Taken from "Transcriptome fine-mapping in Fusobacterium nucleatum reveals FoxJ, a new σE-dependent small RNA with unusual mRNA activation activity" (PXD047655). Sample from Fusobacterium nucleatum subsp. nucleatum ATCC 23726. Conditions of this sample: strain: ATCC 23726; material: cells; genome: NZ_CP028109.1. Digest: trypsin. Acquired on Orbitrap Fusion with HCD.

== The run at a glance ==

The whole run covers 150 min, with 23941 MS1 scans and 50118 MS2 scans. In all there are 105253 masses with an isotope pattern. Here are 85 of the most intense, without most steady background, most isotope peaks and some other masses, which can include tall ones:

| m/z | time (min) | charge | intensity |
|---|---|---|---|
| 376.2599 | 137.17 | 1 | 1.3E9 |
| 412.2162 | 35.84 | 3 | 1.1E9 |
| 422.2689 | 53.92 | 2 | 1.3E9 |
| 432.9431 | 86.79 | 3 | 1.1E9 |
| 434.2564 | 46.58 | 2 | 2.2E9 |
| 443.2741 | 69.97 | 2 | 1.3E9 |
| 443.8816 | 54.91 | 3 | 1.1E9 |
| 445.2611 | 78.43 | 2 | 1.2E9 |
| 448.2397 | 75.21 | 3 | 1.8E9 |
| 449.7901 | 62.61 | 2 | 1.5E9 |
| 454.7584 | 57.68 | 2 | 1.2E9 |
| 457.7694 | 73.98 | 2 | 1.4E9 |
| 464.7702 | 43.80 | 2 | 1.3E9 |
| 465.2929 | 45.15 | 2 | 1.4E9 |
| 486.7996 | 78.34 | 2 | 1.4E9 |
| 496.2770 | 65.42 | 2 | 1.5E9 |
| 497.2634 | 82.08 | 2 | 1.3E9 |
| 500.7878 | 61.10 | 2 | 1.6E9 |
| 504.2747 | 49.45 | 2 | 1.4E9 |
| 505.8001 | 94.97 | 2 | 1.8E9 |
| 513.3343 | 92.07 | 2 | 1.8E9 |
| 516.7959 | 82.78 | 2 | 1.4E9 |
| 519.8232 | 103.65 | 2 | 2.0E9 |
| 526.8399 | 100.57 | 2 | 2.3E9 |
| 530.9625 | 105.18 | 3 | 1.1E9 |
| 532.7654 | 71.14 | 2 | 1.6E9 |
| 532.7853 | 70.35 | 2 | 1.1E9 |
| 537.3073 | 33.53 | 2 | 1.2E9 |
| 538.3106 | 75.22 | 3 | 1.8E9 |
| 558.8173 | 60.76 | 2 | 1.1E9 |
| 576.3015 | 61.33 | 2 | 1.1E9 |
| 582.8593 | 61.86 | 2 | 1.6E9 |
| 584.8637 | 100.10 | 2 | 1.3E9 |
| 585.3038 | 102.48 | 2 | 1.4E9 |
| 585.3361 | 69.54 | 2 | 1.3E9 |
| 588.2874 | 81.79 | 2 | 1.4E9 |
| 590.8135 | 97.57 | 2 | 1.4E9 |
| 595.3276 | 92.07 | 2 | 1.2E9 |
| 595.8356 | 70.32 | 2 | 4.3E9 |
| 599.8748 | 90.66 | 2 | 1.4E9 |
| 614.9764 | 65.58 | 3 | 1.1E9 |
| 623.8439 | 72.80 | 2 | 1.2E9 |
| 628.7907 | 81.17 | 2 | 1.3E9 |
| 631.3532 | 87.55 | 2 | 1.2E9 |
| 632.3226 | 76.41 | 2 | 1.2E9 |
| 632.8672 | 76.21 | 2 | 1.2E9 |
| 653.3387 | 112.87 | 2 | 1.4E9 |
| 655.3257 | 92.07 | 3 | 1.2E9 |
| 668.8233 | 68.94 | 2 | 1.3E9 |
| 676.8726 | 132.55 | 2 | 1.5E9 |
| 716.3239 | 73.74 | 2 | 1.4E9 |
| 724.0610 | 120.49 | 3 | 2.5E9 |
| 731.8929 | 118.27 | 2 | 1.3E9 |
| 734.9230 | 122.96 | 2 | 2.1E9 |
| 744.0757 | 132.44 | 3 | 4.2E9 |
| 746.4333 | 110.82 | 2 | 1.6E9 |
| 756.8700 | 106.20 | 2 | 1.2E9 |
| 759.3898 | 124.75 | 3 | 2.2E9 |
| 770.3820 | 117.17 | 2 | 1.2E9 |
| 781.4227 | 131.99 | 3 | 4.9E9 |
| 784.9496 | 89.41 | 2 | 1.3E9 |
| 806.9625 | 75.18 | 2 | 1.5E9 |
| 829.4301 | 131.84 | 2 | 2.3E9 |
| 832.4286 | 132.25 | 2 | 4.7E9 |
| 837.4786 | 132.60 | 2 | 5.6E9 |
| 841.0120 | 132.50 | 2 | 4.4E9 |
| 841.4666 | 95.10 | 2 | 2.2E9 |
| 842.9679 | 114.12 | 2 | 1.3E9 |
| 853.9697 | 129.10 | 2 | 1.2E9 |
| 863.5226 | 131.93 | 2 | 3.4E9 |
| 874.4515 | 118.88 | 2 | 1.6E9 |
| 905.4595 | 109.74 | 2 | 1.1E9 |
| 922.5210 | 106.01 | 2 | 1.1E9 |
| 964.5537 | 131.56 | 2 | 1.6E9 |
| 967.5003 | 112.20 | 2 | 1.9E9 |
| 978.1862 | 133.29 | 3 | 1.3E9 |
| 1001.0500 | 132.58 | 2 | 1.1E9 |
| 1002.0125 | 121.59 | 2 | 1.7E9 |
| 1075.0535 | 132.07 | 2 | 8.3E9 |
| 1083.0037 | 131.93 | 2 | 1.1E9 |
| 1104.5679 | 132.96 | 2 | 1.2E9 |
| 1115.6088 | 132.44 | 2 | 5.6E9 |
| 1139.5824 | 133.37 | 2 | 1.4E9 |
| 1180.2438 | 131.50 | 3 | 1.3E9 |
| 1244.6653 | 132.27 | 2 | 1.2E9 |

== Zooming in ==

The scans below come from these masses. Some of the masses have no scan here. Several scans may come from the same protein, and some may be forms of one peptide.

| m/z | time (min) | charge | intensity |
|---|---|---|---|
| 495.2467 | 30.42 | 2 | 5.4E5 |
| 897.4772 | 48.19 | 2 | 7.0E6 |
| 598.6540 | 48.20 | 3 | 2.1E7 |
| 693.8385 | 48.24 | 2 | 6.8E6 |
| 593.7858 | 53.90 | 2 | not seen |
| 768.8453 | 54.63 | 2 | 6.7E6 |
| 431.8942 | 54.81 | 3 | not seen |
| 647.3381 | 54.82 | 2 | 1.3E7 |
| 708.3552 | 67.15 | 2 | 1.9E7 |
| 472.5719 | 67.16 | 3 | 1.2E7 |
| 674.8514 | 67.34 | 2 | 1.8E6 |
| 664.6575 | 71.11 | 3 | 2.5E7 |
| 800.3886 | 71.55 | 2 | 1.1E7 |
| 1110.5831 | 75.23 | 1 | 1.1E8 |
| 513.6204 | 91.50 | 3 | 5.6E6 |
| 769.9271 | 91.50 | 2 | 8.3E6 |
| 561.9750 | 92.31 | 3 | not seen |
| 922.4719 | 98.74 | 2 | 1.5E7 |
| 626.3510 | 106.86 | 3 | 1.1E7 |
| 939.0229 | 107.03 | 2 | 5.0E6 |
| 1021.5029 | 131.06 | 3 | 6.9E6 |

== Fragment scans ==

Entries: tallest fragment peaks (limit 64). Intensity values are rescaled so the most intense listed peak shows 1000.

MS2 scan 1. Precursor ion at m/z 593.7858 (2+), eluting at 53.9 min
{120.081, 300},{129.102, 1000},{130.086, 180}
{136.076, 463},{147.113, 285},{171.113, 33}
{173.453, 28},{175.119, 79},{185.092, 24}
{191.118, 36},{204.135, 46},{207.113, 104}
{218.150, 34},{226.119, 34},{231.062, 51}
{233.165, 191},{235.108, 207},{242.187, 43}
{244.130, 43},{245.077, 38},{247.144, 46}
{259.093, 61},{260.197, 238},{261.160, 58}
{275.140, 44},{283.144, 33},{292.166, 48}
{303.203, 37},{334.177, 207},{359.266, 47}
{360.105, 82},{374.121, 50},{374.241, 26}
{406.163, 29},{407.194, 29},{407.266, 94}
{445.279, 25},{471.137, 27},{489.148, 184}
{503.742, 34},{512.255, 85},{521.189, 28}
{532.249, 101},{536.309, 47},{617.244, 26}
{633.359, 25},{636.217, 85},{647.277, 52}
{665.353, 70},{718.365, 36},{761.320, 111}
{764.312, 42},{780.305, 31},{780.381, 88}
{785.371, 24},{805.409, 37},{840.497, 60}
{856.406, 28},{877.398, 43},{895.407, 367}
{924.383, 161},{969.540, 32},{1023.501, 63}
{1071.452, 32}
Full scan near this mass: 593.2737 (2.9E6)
Best hit: YKDDEEFLK (very high)
Annotation: 129.102 is y1-H2O+; 136.076 is imm Y; 895.407 is y7+; 120.081 is imm F; 147.113 is y1+; 260.197 is y2+; 489.148 is internal DDEE; 130.086 is y1-NH3+; 407.266 is y3+; 780.381 is y6+; 512.255 is y8++; 360.105 is internal DDE; 665.353 is y5+; 1023.501 is y8+; 374.121 is internal DEE; 292.166 is b2+; 536.309 is y4+; 275.140 is b2-NH3+; 242.187 is y2-H2O+; 877.398 is y7-H2O+; 503.742 is y8-NH3++; 780.305 is b6+; 406.163 is internal EEF; 407.194 is b3+; 521.189 is internal DEEF
Probable second peptide in the scan: LFYNDQNDR, 2+, precursor 592.77. Ions: 175.119 is y1+; 261.160 is b2+; 532.249 is y4+; 647.277 is y5+; 761.320 is y6+; 924.383 is y7+; 1071.452 is y8+

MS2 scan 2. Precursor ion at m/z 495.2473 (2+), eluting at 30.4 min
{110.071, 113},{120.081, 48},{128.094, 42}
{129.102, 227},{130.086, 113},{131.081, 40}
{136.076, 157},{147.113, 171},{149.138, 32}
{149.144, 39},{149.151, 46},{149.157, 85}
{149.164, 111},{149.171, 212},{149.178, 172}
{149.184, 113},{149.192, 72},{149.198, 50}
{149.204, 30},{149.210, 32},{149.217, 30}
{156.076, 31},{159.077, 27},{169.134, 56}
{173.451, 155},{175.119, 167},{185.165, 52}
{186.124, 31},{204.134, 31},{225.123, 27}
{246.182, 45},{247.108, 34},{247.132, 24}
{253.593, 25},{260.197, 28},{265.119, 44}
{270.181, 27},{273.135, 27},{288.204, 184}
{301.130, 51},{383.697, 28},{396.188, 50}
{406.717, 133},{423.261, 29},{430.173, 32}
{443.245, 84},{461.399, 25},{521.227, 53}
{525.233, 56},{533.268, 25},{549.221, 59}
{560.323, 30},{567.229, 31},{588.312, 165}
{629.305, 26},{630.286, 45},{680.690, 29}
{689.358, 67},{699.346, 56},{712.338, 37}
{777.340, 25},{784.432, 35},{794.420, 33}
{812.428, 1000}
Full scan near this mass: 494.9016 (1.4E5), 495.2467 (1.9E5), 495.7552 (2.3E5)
Best hit: EYHHYLK (high)
Annotation: 129.102 is y1-H2O+; 147.113 is y1+; 136.076 is imm Y; 110.071 is imm H; 130.086 is y1-NH3+; 549.221 is b4-H2O+; 265.119 is a2+; 430.173 is b3+; 567.229 is b4+; 560.323 is y4+; 423.261 is y3+; 260.197 is y2+

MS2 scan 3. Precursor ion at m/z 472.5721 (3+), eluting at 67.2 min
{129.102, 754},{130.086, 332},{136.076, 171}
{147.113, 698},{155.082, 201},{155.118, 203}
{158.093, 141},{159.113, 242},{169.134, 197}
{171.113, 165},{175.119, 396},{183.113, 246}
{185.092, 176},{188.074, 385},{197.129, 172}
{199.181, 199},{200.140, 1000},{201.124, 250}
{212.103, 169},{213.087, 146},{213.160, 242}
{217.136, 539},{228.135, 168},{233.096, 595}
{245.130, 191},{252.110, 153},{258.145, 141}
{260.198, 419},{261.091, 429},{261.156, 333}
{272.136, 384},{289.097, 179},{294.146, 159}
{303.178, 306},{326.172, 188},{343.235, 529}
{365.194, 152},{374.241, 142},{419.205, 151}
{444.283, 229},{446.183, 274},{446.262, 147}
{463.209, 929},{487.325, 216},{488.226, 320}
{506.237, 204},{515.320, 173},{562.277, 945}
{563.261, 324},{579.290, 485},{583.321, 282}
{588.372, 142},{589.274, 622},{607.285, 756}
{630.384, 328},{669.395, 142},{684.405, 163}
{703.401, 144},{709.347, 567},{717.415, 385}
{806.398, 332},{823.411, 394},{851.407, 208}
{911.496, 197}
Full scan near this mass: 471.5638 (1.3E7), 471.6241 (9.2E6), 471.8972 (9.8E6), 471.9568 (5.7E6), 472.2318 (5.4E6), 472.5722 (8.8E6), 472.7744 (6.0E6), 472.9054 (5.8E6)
Best hit: MEMLGATVHAVEK (high)
Annotation: 129.102 is y1-H2O+; 147.113 is y1+; 233.096 is a2+; 261.091 is b2+; 130.086 is y1-NH3+; 583.321 is y5+; 911.496 is y9+; 446.262 is y4+; 258.145 is y2-H2O+
Probable second peptide in the scan: RDFSTPFVC(cam)GAR, 3+, precursor 471.56. Ions: 175.119 is y1+; 272.136 is b2+; 303.178 is y3+; 419.205 is b3+; 463.209 is y4+; 506.237 is b4+; 562.277 is y5+; 607.285 is b5+; 709.347 is y6+; 806.398 is y7+; 851.407 is b7+

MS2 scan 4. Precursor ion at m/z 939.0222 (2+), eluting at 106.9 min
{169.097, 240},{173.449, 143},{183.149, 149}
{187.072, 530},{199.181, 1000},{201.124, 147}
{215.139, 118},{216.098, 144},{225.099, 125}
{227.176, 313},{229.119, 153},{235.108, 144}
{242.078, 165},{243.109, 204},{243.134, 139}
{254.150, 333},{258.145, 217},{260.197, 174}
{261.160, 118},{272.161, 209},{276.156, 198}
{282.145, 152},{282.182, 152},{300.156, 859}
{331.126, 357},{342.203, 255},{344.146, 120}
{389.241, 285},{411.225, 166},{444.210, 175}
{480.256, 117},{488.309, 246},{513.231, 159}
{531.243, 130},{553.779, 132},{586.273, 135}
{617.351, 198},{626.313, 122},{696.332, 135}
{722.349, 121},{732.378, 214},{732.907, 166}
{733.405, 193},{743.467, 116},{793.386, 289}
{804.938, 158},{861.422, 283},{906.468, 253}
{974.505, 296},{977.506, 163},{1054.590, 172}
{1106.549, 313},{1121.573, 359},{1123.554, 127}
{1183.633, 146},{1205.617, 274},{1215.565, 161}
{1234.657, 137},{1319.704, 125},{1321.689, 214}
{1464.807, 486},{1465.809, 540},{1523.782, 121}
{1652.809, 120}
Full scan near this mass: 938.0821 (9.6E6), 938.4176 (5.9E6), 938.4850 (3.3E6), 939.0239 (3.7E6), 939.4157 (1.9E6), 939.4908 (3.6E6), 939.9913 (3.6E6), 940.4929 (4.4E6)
Best hit: EGIIPAIESSHALAEVIK (very high)
Annotation: 300.156 is b3+; 1465.809 is y14+ isotope; 187.072 is b2+; 1464.807 is y14+; 1205.617 is b12+; 488.309 is y4+; 272.161 is a3+; 733.405 is y14++ isotope; 260.197 is y2+; 1054.590 is y10+; 732.907 is y14++; 411.225 is internal PAIE; 282.145 is b3-H2O+; 282.182 is internal IPA; 1183.633 is y11+; 743.467 is y7+
Probable second peptide in the scan: IIDSGASLFLEDEVIEK, 2+, precursor 939.50. Ions: 227.176 is b2+; 276.156 is y2+; 342.203 is b3+; 389.241 is y3+; 617.351 is y5+; 732.378 is y6+; 861.422 is y7+; 974.505 is y8+; 1121.573 is y9+; 1234.657 is y10+; 1321.689 is y11+

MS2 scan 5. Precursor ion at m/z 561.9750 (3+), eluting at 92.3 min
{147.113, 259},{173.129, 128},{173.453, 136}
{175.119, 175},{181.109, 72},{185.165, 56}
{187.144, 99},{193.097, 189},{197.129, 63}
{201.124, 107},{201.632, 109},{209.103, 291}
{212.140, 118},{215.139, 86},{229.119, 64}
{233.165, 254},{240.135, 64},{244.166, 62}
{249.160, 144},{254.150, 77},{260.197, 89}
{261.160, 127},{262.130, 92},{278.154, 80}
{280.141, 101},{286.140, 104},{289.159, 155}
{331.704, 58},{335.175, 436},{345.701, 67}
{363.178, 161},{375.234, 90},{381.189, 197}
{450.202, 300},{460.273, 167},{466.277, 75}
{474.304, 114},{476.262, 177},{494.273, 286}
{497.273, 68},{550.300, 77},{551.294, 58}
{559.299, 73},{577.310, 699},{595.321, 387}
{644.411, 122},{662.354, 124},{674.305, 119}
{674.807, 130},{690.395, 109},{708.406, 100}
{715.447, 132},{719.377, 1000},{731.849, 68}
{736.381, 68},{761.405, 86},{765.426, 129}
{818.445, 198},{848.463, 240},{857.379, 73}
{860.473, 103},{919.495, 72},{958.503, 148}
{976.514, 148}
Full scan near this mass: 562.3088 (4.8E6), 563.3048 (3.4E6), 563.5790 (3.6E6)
Best hit: HAATLTLGTVGVLDGMK (low) / HAATLTLGTVGVIDGMK (low)
The I/L forms fit the peaks equally well.
Annotation (top candidate): 719.377 is y7+; 577.310 is b6-H2O+; 335.175 is y3+; 595.321 is b6+; 450.202 is y4+; 209.103 is b2+; 494.273 is b5+; 147.113 is y1+; 848.463 is b9-H2O+; 818.445 is y8+; 381.189 is b4+; 476.262 is b5-H2O+; 363.178 is b4-H2O+; 289.159 is b6-H2O++; 958.503 is y10-H2O+; 976.514 is y10+; 765.426 is b8+; 173.129 is internal TV-CO; 662.354 is y6+; 690.395 is b7-H2O+; 201.124 is internal TV; 286.140 is internal LDG; 280.141 is b3+; 708.406 is b7+; 187.144 is internal TL-CO; 262.130 is b3-H2O+; 215.139 is internal TL; 278.154 is y2+; 466.277 is a5+; 919.495 is y9+; 181.109 is a2+; 345.701 is b7-H2O++; 229.119 is internal LD; 197.129 is internal TL-H2O

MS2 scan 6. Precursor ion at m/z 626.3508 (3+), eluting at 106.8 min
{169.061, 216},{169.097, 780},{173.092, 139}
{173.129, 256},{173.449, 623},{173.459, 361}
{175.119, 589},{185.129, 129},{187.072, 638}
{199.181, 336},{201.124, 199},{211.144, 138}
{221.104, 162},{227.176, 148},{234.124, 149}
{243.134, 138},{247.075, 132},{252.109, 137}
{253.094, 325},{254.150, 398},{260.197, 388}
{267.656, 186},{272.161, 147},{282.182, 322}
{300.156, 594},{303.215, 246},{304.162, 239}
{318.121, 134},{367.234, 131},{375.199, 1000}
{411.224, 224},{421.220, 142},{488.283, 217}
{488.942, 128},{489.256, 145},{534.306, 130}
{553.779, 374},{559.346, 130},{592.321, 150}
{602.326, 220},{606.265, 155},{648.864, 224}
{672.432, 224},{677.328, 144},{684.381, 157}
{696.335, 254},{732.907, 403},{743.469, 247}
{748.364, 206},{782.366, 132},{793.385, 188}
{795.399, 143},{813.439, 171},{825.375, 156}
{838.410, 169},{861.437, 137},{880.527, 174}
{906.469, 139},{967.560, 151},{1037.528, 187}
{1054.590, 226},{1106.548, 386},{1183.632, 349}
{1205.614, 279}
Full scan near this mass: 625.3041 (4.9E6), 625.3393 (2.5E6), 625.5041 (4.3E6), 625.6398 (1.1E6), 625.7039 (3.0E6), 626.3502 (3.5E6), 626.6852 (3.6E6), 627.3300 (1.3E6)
The same neutral mass as scan 4, at another charge and at about the same time. Recurring here: scan 4's b2+, b3+, b12+, y2+, y7+, y10+, y11+ and y14++.
Best hit: EGIIPAIESSHALAEVIK (very high)
Annotation: 187.072 is b2+; 300.156 is b3+; 732.907 is y14++; 260.197 is y2+; 1183.632 is y11+; 282.182 is internal IPA; 1205.614 is b12+; 743.469 is y7+; 1054.590 is y10+; 672.432 is y6+; 411.224 is internal PAIE; 648.864 is y12++; 169.061 is b2-H2O+; 880.527 is y8+; 684.381 is y13++; 967.560 is y9+; 592.321 is y11++; 272.161 is a3+; 559.346 is y5+

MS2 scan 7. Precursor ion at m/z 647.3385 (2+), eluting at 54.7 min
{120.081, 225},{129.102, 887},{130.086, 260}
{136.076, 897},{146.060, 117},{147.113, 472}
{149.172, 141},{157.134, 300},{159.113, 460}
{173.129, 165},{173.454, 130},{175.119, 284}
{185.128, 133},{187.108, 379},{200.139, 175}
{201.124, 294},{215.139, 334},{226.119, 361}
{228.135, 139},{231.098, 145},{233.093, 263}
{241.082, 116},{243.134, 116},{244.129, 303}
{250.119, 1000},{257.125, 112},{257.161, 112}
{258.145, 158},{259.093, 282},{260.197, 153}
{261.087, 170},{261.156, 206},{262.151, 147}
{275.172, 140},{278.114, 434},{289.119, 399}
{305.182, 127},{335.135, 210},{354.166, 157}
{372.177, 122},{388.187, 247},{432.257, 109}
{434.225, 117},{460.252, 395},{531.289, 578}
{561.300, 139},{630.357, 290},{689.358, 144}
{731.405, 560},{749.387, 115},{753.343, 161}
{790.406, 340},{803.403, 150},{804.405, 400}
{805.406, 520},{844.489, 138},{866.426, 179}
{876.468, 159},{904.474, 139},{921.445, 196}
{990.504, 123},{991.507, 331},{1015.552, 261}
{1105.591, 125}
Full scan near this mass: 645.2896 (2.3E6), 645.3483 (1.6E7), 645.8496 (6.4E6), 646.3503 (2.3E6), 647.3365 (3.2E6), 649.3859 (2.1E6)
Best hit: ALDKLEEAYNK (high)
Annotation: 136.076 is imm Y; 129.102 is y1-H2O+; 147.113 is y1+; 244.129 is y2-NH3+; 157.134 is a2+; 130.086 is y1-NH3+; 261.156 is y2+; 866.426 is y7+; 753.343 is y6+; 185.128 is b2+
Probable second peptide in the scan: NYGNITVAGGAQK, 2+, precursor 646.83. Ions: 275.172 is y2+; 278.114 is b2+; 335.135 is b3+; 460.252 is y5+; 531.289 is y6+; 630.357 is y7+; 731.405 is y8+; 844.489 is y9+; 1015.552 is y11+

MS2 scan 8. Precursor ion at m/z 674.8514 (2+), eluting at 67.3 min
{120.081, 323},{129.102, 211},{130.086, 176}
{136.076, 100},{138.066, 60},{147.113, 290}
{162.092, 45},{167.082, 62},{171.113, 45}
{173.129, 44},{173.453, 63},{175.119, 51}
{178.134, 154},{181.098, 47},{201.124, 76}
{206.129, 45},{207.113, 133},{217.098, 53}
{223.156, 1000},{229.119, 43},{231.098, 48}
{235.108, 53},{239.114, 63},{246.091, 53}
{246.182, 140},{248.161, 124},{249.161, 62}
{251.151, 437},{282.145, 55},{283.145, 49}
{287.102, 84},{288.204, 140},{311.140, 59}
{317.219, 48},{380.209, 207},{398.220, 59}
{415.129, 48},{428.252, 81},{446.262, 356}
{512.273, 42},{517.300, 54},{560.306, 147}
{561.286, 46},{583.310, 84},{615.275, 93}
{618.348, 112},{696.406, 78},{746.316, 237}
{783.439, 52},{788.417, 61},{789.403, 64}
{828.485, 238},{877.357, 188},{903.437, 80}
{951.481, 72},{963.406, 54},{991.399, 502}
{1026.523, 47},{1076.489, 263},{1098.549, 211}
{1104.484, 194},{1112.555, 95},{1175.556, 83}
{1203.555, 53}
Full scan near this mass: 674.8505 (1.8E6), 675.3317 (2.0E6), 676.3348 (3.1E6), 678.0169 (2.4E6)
Best hit: HIFYLDNPTTK (very high)
Annotation: 223.156 is a2+; 251.151 is b2+; 446.262 is y4+; 120.081 is imm F; 147.113 is y1+; 1098.549 is y9+; 129.102 is y1-H2O+; 380.209 is b3-H2O+; 130.086 is y1-NH3+; 560.306 is y5+; 248.161 is y2+; 136.076 is imm Y; 428.252 is y4-H2O+; 903.437 is b7+; 201.124 is internal LD-CO; 951.481 is y8+; 789.403 is b6+; 788.417 is y7+; 398.220 is b3+; 311.140 is internal FY; 283.145 is internal FY-CO; 561.286 is b4+; 229.119 is internal LD

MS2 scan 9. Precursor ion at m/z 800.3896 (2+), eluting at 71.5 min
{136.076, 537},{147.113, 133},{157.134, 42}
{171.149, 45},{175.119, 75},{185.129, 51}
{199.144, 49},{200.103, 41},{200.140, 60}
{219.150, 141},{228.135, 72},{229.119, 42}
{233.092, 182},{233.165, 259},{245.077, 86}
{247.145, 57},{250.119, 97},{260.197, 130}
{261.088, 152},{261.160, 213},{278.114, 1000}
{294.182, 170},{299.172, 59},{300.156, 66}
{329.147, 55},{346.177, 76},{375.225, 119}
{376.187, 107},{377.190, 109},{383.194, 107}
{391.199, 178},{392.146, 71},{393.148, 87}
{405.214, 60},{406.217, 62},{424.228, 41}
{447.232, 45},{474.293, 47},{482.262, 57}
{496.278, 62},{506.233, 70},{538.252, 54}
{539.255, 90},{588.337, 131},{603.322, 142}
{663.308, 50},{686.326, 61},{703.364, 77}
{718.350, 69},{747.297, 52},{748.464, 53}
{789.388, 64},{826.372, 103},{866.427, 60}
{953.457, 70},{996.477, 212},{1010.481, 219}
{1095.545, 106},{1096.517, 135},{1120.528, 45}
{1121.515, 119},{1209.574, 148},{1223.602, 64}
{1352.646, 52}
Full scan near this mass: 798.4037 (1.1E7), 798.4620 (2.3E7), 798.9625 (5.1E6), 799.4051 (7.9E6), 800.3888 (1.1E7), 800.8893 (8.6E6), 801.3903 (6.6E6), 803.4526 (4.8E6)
Best hit: YNIAQGSYDNVDLK (very high)
Annotation: 278.114 is b2+; 136.076 is imm Y; 1010.481 is y9+; 391.199 is b3+; 261.088 is b2-NH3+; 1209.574 is y11+; 147.113 is y1+; 588.337 is y5+; 260.197 is y2+; 375.225 is y3+; 1121.515 is y10-NH3+; 250.119 is a2+; 703.364 is y6+; 228.135 is internal NI; 953.457 is y8+; 200.140 is internal NI-CO; 866.427 is y7+; 299.172 is internal NIA; 329.147 is internal DNV; 185.129 is internal IA; 474.293 is y4+; 1120.528 is y10-H2O+; 229.119 is internal DL; 157.134 is internal IA-CO; 200.103 is internal AQ

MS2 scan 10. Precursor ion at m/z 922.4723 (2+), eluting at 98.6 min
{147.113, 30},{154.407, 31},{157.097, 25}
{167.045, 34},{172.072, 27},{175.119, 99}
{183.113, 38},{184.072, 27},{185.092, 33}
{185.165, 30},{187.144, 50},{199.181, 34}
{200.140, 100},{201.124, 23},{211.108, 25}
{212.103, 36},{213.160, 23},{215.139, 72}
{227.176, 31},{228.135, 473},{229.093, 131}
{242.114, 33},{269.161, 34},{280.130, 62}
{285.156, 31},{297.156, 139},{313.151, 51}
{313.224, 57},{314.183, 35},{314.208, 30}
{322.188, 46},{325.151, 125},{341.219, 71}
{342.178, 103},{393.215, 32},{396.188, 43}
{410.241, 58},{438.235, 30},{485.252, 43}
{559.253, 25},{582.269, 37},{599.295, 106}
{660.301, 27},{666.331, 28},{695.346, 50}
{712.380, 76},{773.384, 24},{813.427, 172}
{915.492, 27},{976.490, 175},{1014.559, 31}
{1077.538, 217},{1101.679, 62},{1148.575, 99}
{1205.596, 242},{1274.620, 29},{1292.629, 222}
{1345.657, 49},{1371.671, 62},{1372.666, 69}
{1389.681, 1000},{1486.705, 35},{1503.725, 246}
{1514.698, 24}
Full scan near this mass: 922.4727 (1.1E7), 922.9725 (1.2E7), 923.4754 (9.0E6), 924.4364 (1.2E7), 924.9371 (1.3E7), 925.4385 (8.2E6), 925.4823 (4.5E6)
Best hit: GGIINPSGATYTINYFR (very high)
Annotation: 1389.681 is y12+; 228.135 is b3+; 1503.725 is y13+; 1205.596 is y10+; 1292.629 is y11+; 1077.538 is y8+; 976.490 is y7+; 813.427 is y6+; 599.295 is y4+; 200.140 is a3+; 175.119 is y1+; 1148.575 is y9+; 712.380 is y5+; 215.139 is internal TI; 341.219 is b4+; 1372.666 is y12-NH3+; 1371.671 is y12-H2O+; 313.224 is a4+; 313.151 is internal PSGA; 695.346 is y12++; 187.144 is internal TI-CO; 322.188 is y2+; 485.252 is y3+; 582.269 is y4-NH3+; 212.103 is internal NP; 1486.705 is y13-NH3+; 199.181 is internal II-CO; 185.092 is internal PS; 242.114 is internal PSG; 227.176 is internal II; 438.235 is b5-NH3+; 1274.620 is y11-H2O+; 157.097 is internal PS-CO

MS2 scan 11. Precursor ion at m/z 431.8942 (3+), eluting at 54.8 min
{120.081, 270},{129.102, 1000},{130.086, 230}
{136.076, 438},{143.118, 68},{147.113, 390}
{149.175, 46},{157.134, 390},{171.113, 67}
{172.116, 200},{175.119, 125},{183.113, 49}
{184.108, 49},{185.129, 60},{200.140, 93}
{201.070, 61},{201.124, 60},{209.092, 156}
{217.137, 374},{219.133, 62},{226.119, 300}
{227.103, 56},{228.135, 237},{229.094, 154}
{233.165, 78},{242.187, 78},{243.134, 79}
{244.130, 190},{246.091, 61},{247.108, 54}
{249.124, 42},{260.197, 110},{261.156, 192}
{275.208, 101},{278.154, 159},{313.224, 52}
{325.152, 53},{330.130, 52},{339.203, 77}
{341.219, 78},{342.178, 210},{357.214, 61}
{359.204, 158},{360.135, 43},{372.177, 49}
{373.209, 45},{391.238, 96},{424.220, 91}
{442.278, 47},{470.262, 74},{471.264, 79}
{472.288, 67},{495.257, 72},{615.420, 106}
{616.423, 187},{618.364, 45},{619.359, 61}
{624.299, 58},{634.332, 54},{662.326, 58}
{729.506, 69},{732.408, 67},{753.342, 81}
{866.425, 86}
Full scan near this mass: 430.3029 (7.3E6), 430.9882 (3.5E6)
The same neutral mass as scan 7, in a different charge state and at about the same time. The peaks in common include that scan's b2+, y1+, y2+, y6+ and y7+.
Best hit: ALDKLEEAYNK (very high)
Annotation: 129.102 is y1-H2O+; 136.076 is imm Y; 147.113 is y1+; 157.134 is a2+; 130.086 is y1-NH3+; 261.156 is y2+; 244.130 is y2-NH3+; 424.220 is y3+; 866.425 is y7+; 753.342 is y6+; 495.257 is y4+; 357.214 is internal LDK; 185.129 is b2+; 624.299 is y5+; 330.130 is internal EEA; 372.177 is internal LEE

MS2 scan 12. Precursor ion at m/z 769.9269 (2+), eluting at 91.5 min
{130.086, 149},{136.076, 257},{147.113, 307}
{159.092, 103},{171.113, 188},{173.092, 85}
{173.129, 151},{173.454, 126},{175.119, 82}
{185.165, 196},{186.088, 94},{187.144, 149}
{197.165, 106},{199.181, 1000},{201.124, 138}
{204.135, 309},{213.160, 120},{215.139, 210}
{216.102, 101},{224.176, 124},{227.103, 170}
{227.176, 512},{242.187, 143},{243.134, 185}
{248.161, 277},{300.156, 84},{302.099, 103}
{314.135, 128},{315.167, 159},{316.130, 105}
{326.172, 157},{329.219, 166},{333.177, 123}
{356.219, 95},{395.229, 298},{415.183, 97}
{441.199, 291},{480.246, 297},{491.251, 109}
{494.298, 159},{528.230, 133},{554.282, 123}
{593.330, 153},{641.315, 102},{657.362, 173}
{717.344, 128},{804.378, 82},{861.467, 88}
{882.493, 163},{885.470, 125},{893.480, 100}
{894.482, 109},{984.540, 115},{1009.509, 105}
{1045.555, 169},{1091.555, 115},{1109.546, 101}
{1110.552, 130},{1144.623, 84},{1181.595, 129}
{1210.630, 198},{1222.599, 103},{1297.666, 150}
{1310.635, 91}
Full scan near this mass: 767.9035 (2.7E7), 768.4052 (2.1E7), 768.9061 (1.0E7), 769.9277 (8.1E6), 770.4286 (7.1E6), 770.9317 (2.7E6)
Best hit: KLSPEVDIYVFTK (very high)
Annotation: 147.113 is y1+; 395.229 is y3+; 441.199 is internal PEVD; 248.161 is y2+; 136.076 is imm Y; 1210.630 is y10+; 657.362 is y5+; 1045.555 is b9+; 329.219 is b3+; 882.493 is b8+; 494.298 is y4+; 326.172 is internal PEV; 1297.666 is y11+; 130.086 is y1-NH3+; 242.187 is b2+; 717.344 is internal PEVDIY; 314.135 is internal SPE; 885.470 is y7+; 224.176 is b2-H2O+; 554.282 is internal PEVDI; 984.540 is y8+; 491.251 is internal VDIY; 1144.623 is b10+

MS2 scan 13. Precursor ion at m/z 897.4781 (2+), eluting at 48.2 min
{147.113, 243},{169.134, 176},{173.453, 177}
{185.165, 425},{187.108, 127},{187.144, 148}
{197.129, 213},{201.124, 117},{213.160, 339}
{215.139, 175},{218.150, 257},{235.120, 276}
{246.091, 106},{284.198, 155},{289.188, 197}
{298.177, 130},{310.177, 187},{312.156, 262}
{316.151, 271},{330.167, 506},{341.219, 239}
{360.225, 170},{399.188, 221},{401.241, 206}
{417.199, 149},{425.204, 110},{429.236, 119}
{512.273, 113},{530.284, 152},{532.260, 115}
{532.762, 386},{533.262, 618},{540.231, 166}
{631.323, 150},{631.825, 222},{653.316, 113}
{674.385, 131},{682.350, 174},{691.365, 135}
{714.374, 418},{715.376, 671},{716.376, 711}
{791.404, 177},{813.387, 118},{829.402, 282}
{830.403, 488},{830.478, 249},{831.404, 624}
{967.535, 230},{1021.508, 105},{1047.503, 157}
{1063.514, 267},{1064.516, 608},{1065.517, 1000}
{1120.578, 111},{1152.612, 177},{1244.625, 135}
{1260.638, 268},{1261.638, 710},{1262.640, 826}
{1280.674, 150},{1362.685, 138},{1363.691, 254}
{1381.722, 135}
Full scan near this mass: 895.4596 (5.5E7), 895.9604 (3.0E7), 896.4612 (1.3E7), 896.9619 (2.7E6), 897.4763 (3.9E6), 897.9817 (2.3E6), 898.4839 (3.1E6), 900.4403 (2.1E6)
Best hit: VIAETGAGQHGVATAAAAAK (very high)
Annotation: 185.165 is a2+; 213.160 is b2+; 218.150 is y2+; 1363.691 is b15+; 830.478 is y10+; 147.113 is y1+; 967.535 is y11+; 289.188 is y3+; 791.404 is y18++; 1152.612 is y13+; 682.350 is b15++; 360.225 is y4+; 284.198 is b3+; 1280.674 is y15+; 691.365 is y16++; 1381.722 is y16+; 674.385 is y8+; 201.124 is y2-NH3+; 1120.578 is b12+; 1021.508 is b11+

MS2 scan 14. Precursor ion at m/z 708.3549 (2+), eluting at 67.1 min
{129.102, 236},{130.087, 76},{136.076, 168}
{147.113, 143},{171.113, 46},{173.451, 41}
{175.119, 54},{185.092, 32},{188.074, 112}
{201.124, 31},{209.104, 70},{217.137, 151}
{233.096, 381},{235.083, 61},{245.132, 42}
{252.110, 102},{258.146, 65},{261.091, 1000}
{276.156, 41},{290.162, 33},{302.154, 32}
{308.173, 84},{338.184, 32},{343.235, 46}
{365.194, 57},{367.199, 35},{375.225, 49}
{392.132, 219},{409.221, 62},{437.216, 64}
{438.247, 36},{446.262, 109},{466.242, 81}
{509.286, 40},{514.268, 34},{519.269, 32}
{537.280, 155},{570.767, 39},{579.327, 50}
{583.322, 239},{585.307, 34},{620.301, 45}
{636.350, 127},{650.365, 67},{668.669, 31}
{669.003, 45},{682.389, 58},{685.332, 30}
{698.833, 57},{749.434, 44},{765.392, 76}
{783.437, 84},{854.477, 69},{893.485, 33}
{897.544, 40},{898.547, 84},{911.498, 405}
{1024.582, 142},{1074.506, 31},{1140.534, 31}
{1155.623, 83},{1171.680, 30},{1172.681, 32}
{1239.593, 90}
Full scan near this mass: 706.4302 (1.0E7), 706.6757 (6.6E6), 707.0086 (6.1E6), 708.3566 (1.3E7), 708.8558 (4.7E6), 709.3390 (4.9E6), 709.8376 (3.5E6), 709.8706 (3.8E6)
The same neutral mass as scan 3, at another charge and at about the same time. The peaks in common include scan 3's b2+, y1+, y4+, y5+ and y9+.
Best hit: MEMLGATVHAVEK (very high)
Annotation: 261.091 is b2+; 911.498 is y9+; 233.096 is a2+; 583.322 is y5+; 129.102 is y1-H2O+; 392.132 is b3+; 217.137 is internal ML-CO; 147.113 is y1+; 1024.582 is y10+; 446.262 is y4+; 308.173 is internal VHA; 783.437 is y7+; 1155.623 is y11+; 130.087 is y1-NH3+; 209.104 is internal HA; 854.477 is y8+; 258.146 is y2-H2O+; 437.216 is internal HAVE; 409.221 is internal ATVH; 682.389 is y6+; 375.225 is y3+; 171.113 is internal LG; 245.132 is internal ML; 276.156 is y2+; 893.485 is y9-H2O+; 338.184 is internal TVH; 302.154 is internal MLG; 201.124 is internal TV

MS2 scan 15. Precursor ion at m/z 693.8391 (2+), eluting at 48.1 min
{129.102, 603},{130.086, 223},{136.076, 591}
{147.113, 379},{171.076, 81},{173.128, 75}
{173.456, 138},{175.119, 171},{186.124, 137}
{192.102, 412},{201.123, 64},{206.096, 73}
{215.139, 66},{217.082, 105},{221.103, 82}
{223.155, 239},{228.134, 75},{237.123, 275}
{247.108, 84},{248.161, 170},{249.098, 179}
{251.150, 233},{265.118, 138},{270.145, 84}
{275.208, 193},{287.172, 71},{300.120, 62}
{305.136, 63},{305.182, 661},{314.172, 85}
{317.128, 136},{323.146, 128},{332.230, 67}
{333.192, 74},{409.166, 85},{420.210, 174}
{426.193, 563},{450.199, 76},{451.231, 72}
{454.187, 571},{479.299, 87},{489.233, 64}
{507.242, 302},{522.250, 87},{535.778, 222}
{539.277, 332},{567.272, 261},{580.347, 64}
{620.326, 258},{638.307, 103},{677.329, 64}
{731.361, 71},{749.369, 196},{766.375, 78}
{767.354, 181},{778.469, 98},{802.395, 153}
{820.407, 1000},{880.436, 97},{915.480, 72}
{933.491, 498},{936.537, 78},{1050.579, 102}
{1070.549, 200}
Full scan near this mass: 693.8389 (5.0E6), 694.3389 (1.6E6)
Best hit: MGQHIAELSDGTK (very high)
Annotation: 820.407 is y8+; 305.182 is y3+; 129.102 is y1-H2O+; 454.187 is b4+; 426.193 is a4+; 933.491 is y9+; 147.113 is y1+; 539.277 is a5+; 507.242 is y5+; 567.272 is b5+; 620.326 is y6+; 223.155 is internal HI-CO; 251.150 is internal HI; 130.086 is y1-NH3+; 535.778 is y10++; 1070.549 is y10+; 749.369 is y7+; 767.354 is b7+; 420.210 is y4+; 248.161 is y2+; 802.395 is y8-H2O+; 317.128 is b3+; 323.146 is internal GQH; 638.307 is b6+; 880.436 is b8+; 314.172 is internal IAE; 173.128 is internal LS-CO; 915.480 is y9-H2O+; 451.231 is internal HIAE; 287.172 is y3-H2O+; 731.361 is y7-H2O+; 489.233 is y5-H2O+; 201.123 is internal LS

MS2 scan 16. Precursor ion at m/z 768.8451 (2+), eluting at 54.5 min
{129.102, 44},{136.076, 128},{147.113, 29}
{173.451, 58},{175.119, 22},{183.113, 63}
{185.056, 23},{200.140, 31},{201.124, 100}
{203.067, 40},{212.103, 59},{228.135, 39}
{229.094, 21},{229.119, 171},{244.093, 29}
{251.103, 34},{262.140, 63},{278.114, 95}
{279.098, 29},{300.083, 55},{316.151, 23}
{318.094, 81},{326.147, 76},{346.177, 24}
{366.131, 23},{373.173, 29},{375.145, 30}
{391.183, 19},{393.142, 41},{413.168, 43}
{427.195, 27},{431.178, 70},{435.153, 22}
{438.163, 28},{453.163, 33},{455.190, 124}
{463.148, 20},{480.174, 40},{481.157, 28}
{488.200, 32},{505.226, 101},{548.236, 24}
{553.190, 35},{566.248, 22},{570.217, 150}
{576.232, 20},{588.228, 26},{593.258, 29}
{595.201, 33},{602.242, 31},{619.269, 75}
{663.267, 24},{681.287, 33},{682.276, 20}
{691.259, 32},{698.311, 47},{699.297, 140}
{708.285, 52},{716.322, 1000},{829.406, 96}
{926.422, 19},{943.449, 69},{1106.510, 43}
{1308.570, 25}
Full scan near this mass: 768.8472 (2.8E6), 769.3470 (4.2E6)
Best hit: IDSDYNIPNNEDK (very high)
Annotation: 716.322 is y6+; 229.119 is b2+; 570.217 is internal PNNED; 699.297 is y6-NH3+; 136.076 is imm Y; 455.190 is internal PNNE; 505.226 is y4+; 201.124 is a2+; 829.406 is y7+; 278.114 is internal YN; 318.094 is internal DSD; 326.147 is internal PNN; 619.269 is y5+; 431.178 is b4+; 943.449 is y8+; 262.140 is y2+; 212.103 is internal PN; 300.083 is internal DSD-H2O; 708.285 is b6+; 698.311 is y6-H2O+; 129.102 is y1-H2O+; 1106.510 is y9+; 413.168 is b4-H2O+; 393.142 is internal DYN; 480.174 is internal SDYN; 203.067 is internal DS; 228.135 is internal NI; 251.103 is internal DY-CO; 488.200 is y4-NH3+; 691.259 is b6-NH3+; 200.140 is internal NI-CO; 602.242 is y5-NH3+; 244.093 is internal NE; 373.173 is y3-H2O+; 279.098 is internal DY; 147.113 is y1+; 481.157 is internal DSDY; 1308.570 is y11+; 185.056 is internal DS-H2O; 316.151 is b3+; 366.131 is internal SDY; 229.094 is internal NN; 576.232 is b5-H2O+; 391.183 is y3+; 926.422 is y8-NH3+

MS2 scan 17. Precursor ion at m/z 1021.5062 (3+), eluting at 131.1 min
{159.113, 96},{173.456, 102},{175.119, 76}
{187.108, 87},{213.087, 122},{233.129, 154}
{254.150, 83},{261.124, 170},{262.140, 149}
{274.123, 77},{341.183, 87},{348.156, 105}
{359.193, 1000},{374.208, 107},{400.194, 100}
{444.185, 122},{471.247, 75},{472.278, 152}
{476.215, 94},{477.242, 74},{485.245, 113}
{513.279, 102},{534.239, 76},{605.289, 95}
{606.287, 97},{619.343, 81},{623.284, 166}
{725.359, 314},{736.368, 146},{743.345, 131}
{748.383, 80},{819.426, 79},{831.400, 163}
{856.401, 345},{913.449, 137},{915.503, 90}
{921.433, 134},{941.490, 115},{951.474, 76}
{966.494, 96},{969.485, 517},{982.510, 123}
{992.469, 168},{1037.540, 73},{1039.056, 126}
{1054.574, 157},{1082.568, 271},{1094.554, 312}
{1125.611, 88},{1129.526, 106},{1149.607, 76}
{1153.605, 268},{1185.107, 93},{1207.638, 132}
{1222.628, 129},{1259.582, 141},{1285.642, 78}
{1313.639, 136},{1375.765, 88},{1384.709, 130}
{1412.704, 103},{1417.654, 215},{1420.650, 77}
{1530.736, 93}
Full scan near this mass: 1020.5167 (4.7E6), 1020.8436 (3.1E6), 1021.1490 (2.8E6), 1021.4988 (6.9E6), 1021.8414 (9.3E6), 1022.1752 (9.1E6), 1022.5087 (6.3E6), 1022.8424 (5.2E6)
Best hit: ENRLPDMIIAC(cam)VGGGSNAIGAFAEFIPDK (very high)
Annotation: 359.193 is y3+; 969.485 is b8+; 856.401 is b7+; 725.359 is b6+; 1094.554 is y10+; 1082.568 is b9+; 1153.605 is b10+; 1054.574 is a9+; 472.278 is y4+; 262.140 is y2+; 1313.639 is b11+; 1207.638 is y11+; 1384.709 is a12+; 213.087 is internal PD; 941.490 is a8+; 485.245 is b8++; 348.156 is internal FAE; 1412.704 is b12+; 513.279 is b4+; 400.194 is b3+; 966.494 is y8+; 1125.611 is a10+; 341.183 is y3-H2O+; 619.343 is y5+; 748.383 is y6+; 819.426 is y7+; 1285.642 is a11+; 951.474 is b8-H2O+; 1037.540 is y9+

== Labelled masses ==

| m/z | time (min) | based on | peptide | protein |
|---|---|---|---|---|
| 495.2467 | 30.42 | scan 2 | EYHHYLK | trpB |
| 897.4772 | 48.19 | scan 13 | VIAETGAGQHGVATAAAAAK | trpB |
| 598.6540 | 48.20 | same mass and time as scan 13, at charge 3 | VIAETGAGQHGVATAAAAAK | trpB |
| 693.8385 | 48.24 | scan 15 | MGQHIAELSDGTK | Uncharacterized protein (D5RE45) |
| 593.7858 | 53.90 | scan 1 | YKDDEEFLK | trpB |
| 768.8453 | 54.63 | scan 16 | IDSDYNIPNNEDK | Uncharacterized protein (D5RE45) |
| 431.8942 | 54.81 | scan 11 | ALDKLEEAYNK | trpB |
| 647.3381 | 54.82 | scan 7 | ALDKLEEAYNK | trpB |
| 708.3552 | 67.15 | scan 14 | MEMLGATVHAVEK | trpB |
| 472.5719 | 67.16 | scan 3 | MEMLGATVHAVEK | trpB |
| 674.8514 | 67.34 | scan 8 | HIFYLDNPTTK | Uncharacterized protein (D5RE45) |
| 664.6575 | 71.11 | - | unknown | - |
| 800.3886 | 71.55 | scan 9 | YNIAQGSYDNVDLK | Uncharacterized protein (D5RE45) |
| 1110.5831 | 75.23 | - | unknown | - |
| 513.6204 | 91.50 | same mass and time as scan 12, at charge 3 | KLSPEVDIYVFTK | Uncharacterized protein (D5RE45) |
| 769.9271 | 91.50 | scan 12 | KLSPEVDIYVFTK | Uncharacterized protein (D5RE45) |
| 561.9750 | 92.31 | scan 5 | HAATLTLGTVGVLDGMK (I or L uncertain) | trpB |
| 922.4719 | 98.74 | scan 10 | GGIINPSGATYTINYFR | Uncharacterized protein (D5RE45) |
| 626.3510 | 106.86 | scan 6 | EGIIPAIESSHALAEVIK | trpB |
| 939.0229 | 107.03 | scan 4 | EGIIPAIESSHALAEVIK | trpB |
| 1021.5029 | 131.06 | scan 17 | ENRLPDMIIAC(cam)VGGGSNAIGAFAEFIPDK | trpB |

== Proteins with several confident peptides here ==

- Scans 1, 2, 3, 4, 5, 6, 7, 11, 13, 14 and 17: 8 peptides of Tryptophan synthase beta chain (trpB, D5R9Y6). These scans cover residues 48-74, 131-150, 174-186, 245-273, 292-308 and 368-385 of its 419 residues.
- Scans 8, 9, 10, 12, 15 and 16: 6 peptides of Uncharacterized protein (HMPREF0397_1480, D5RE45). These scans cover residues 25-35, 60-72, 83-99, 148-160, 184-196 and 242-255 of its 280 residues.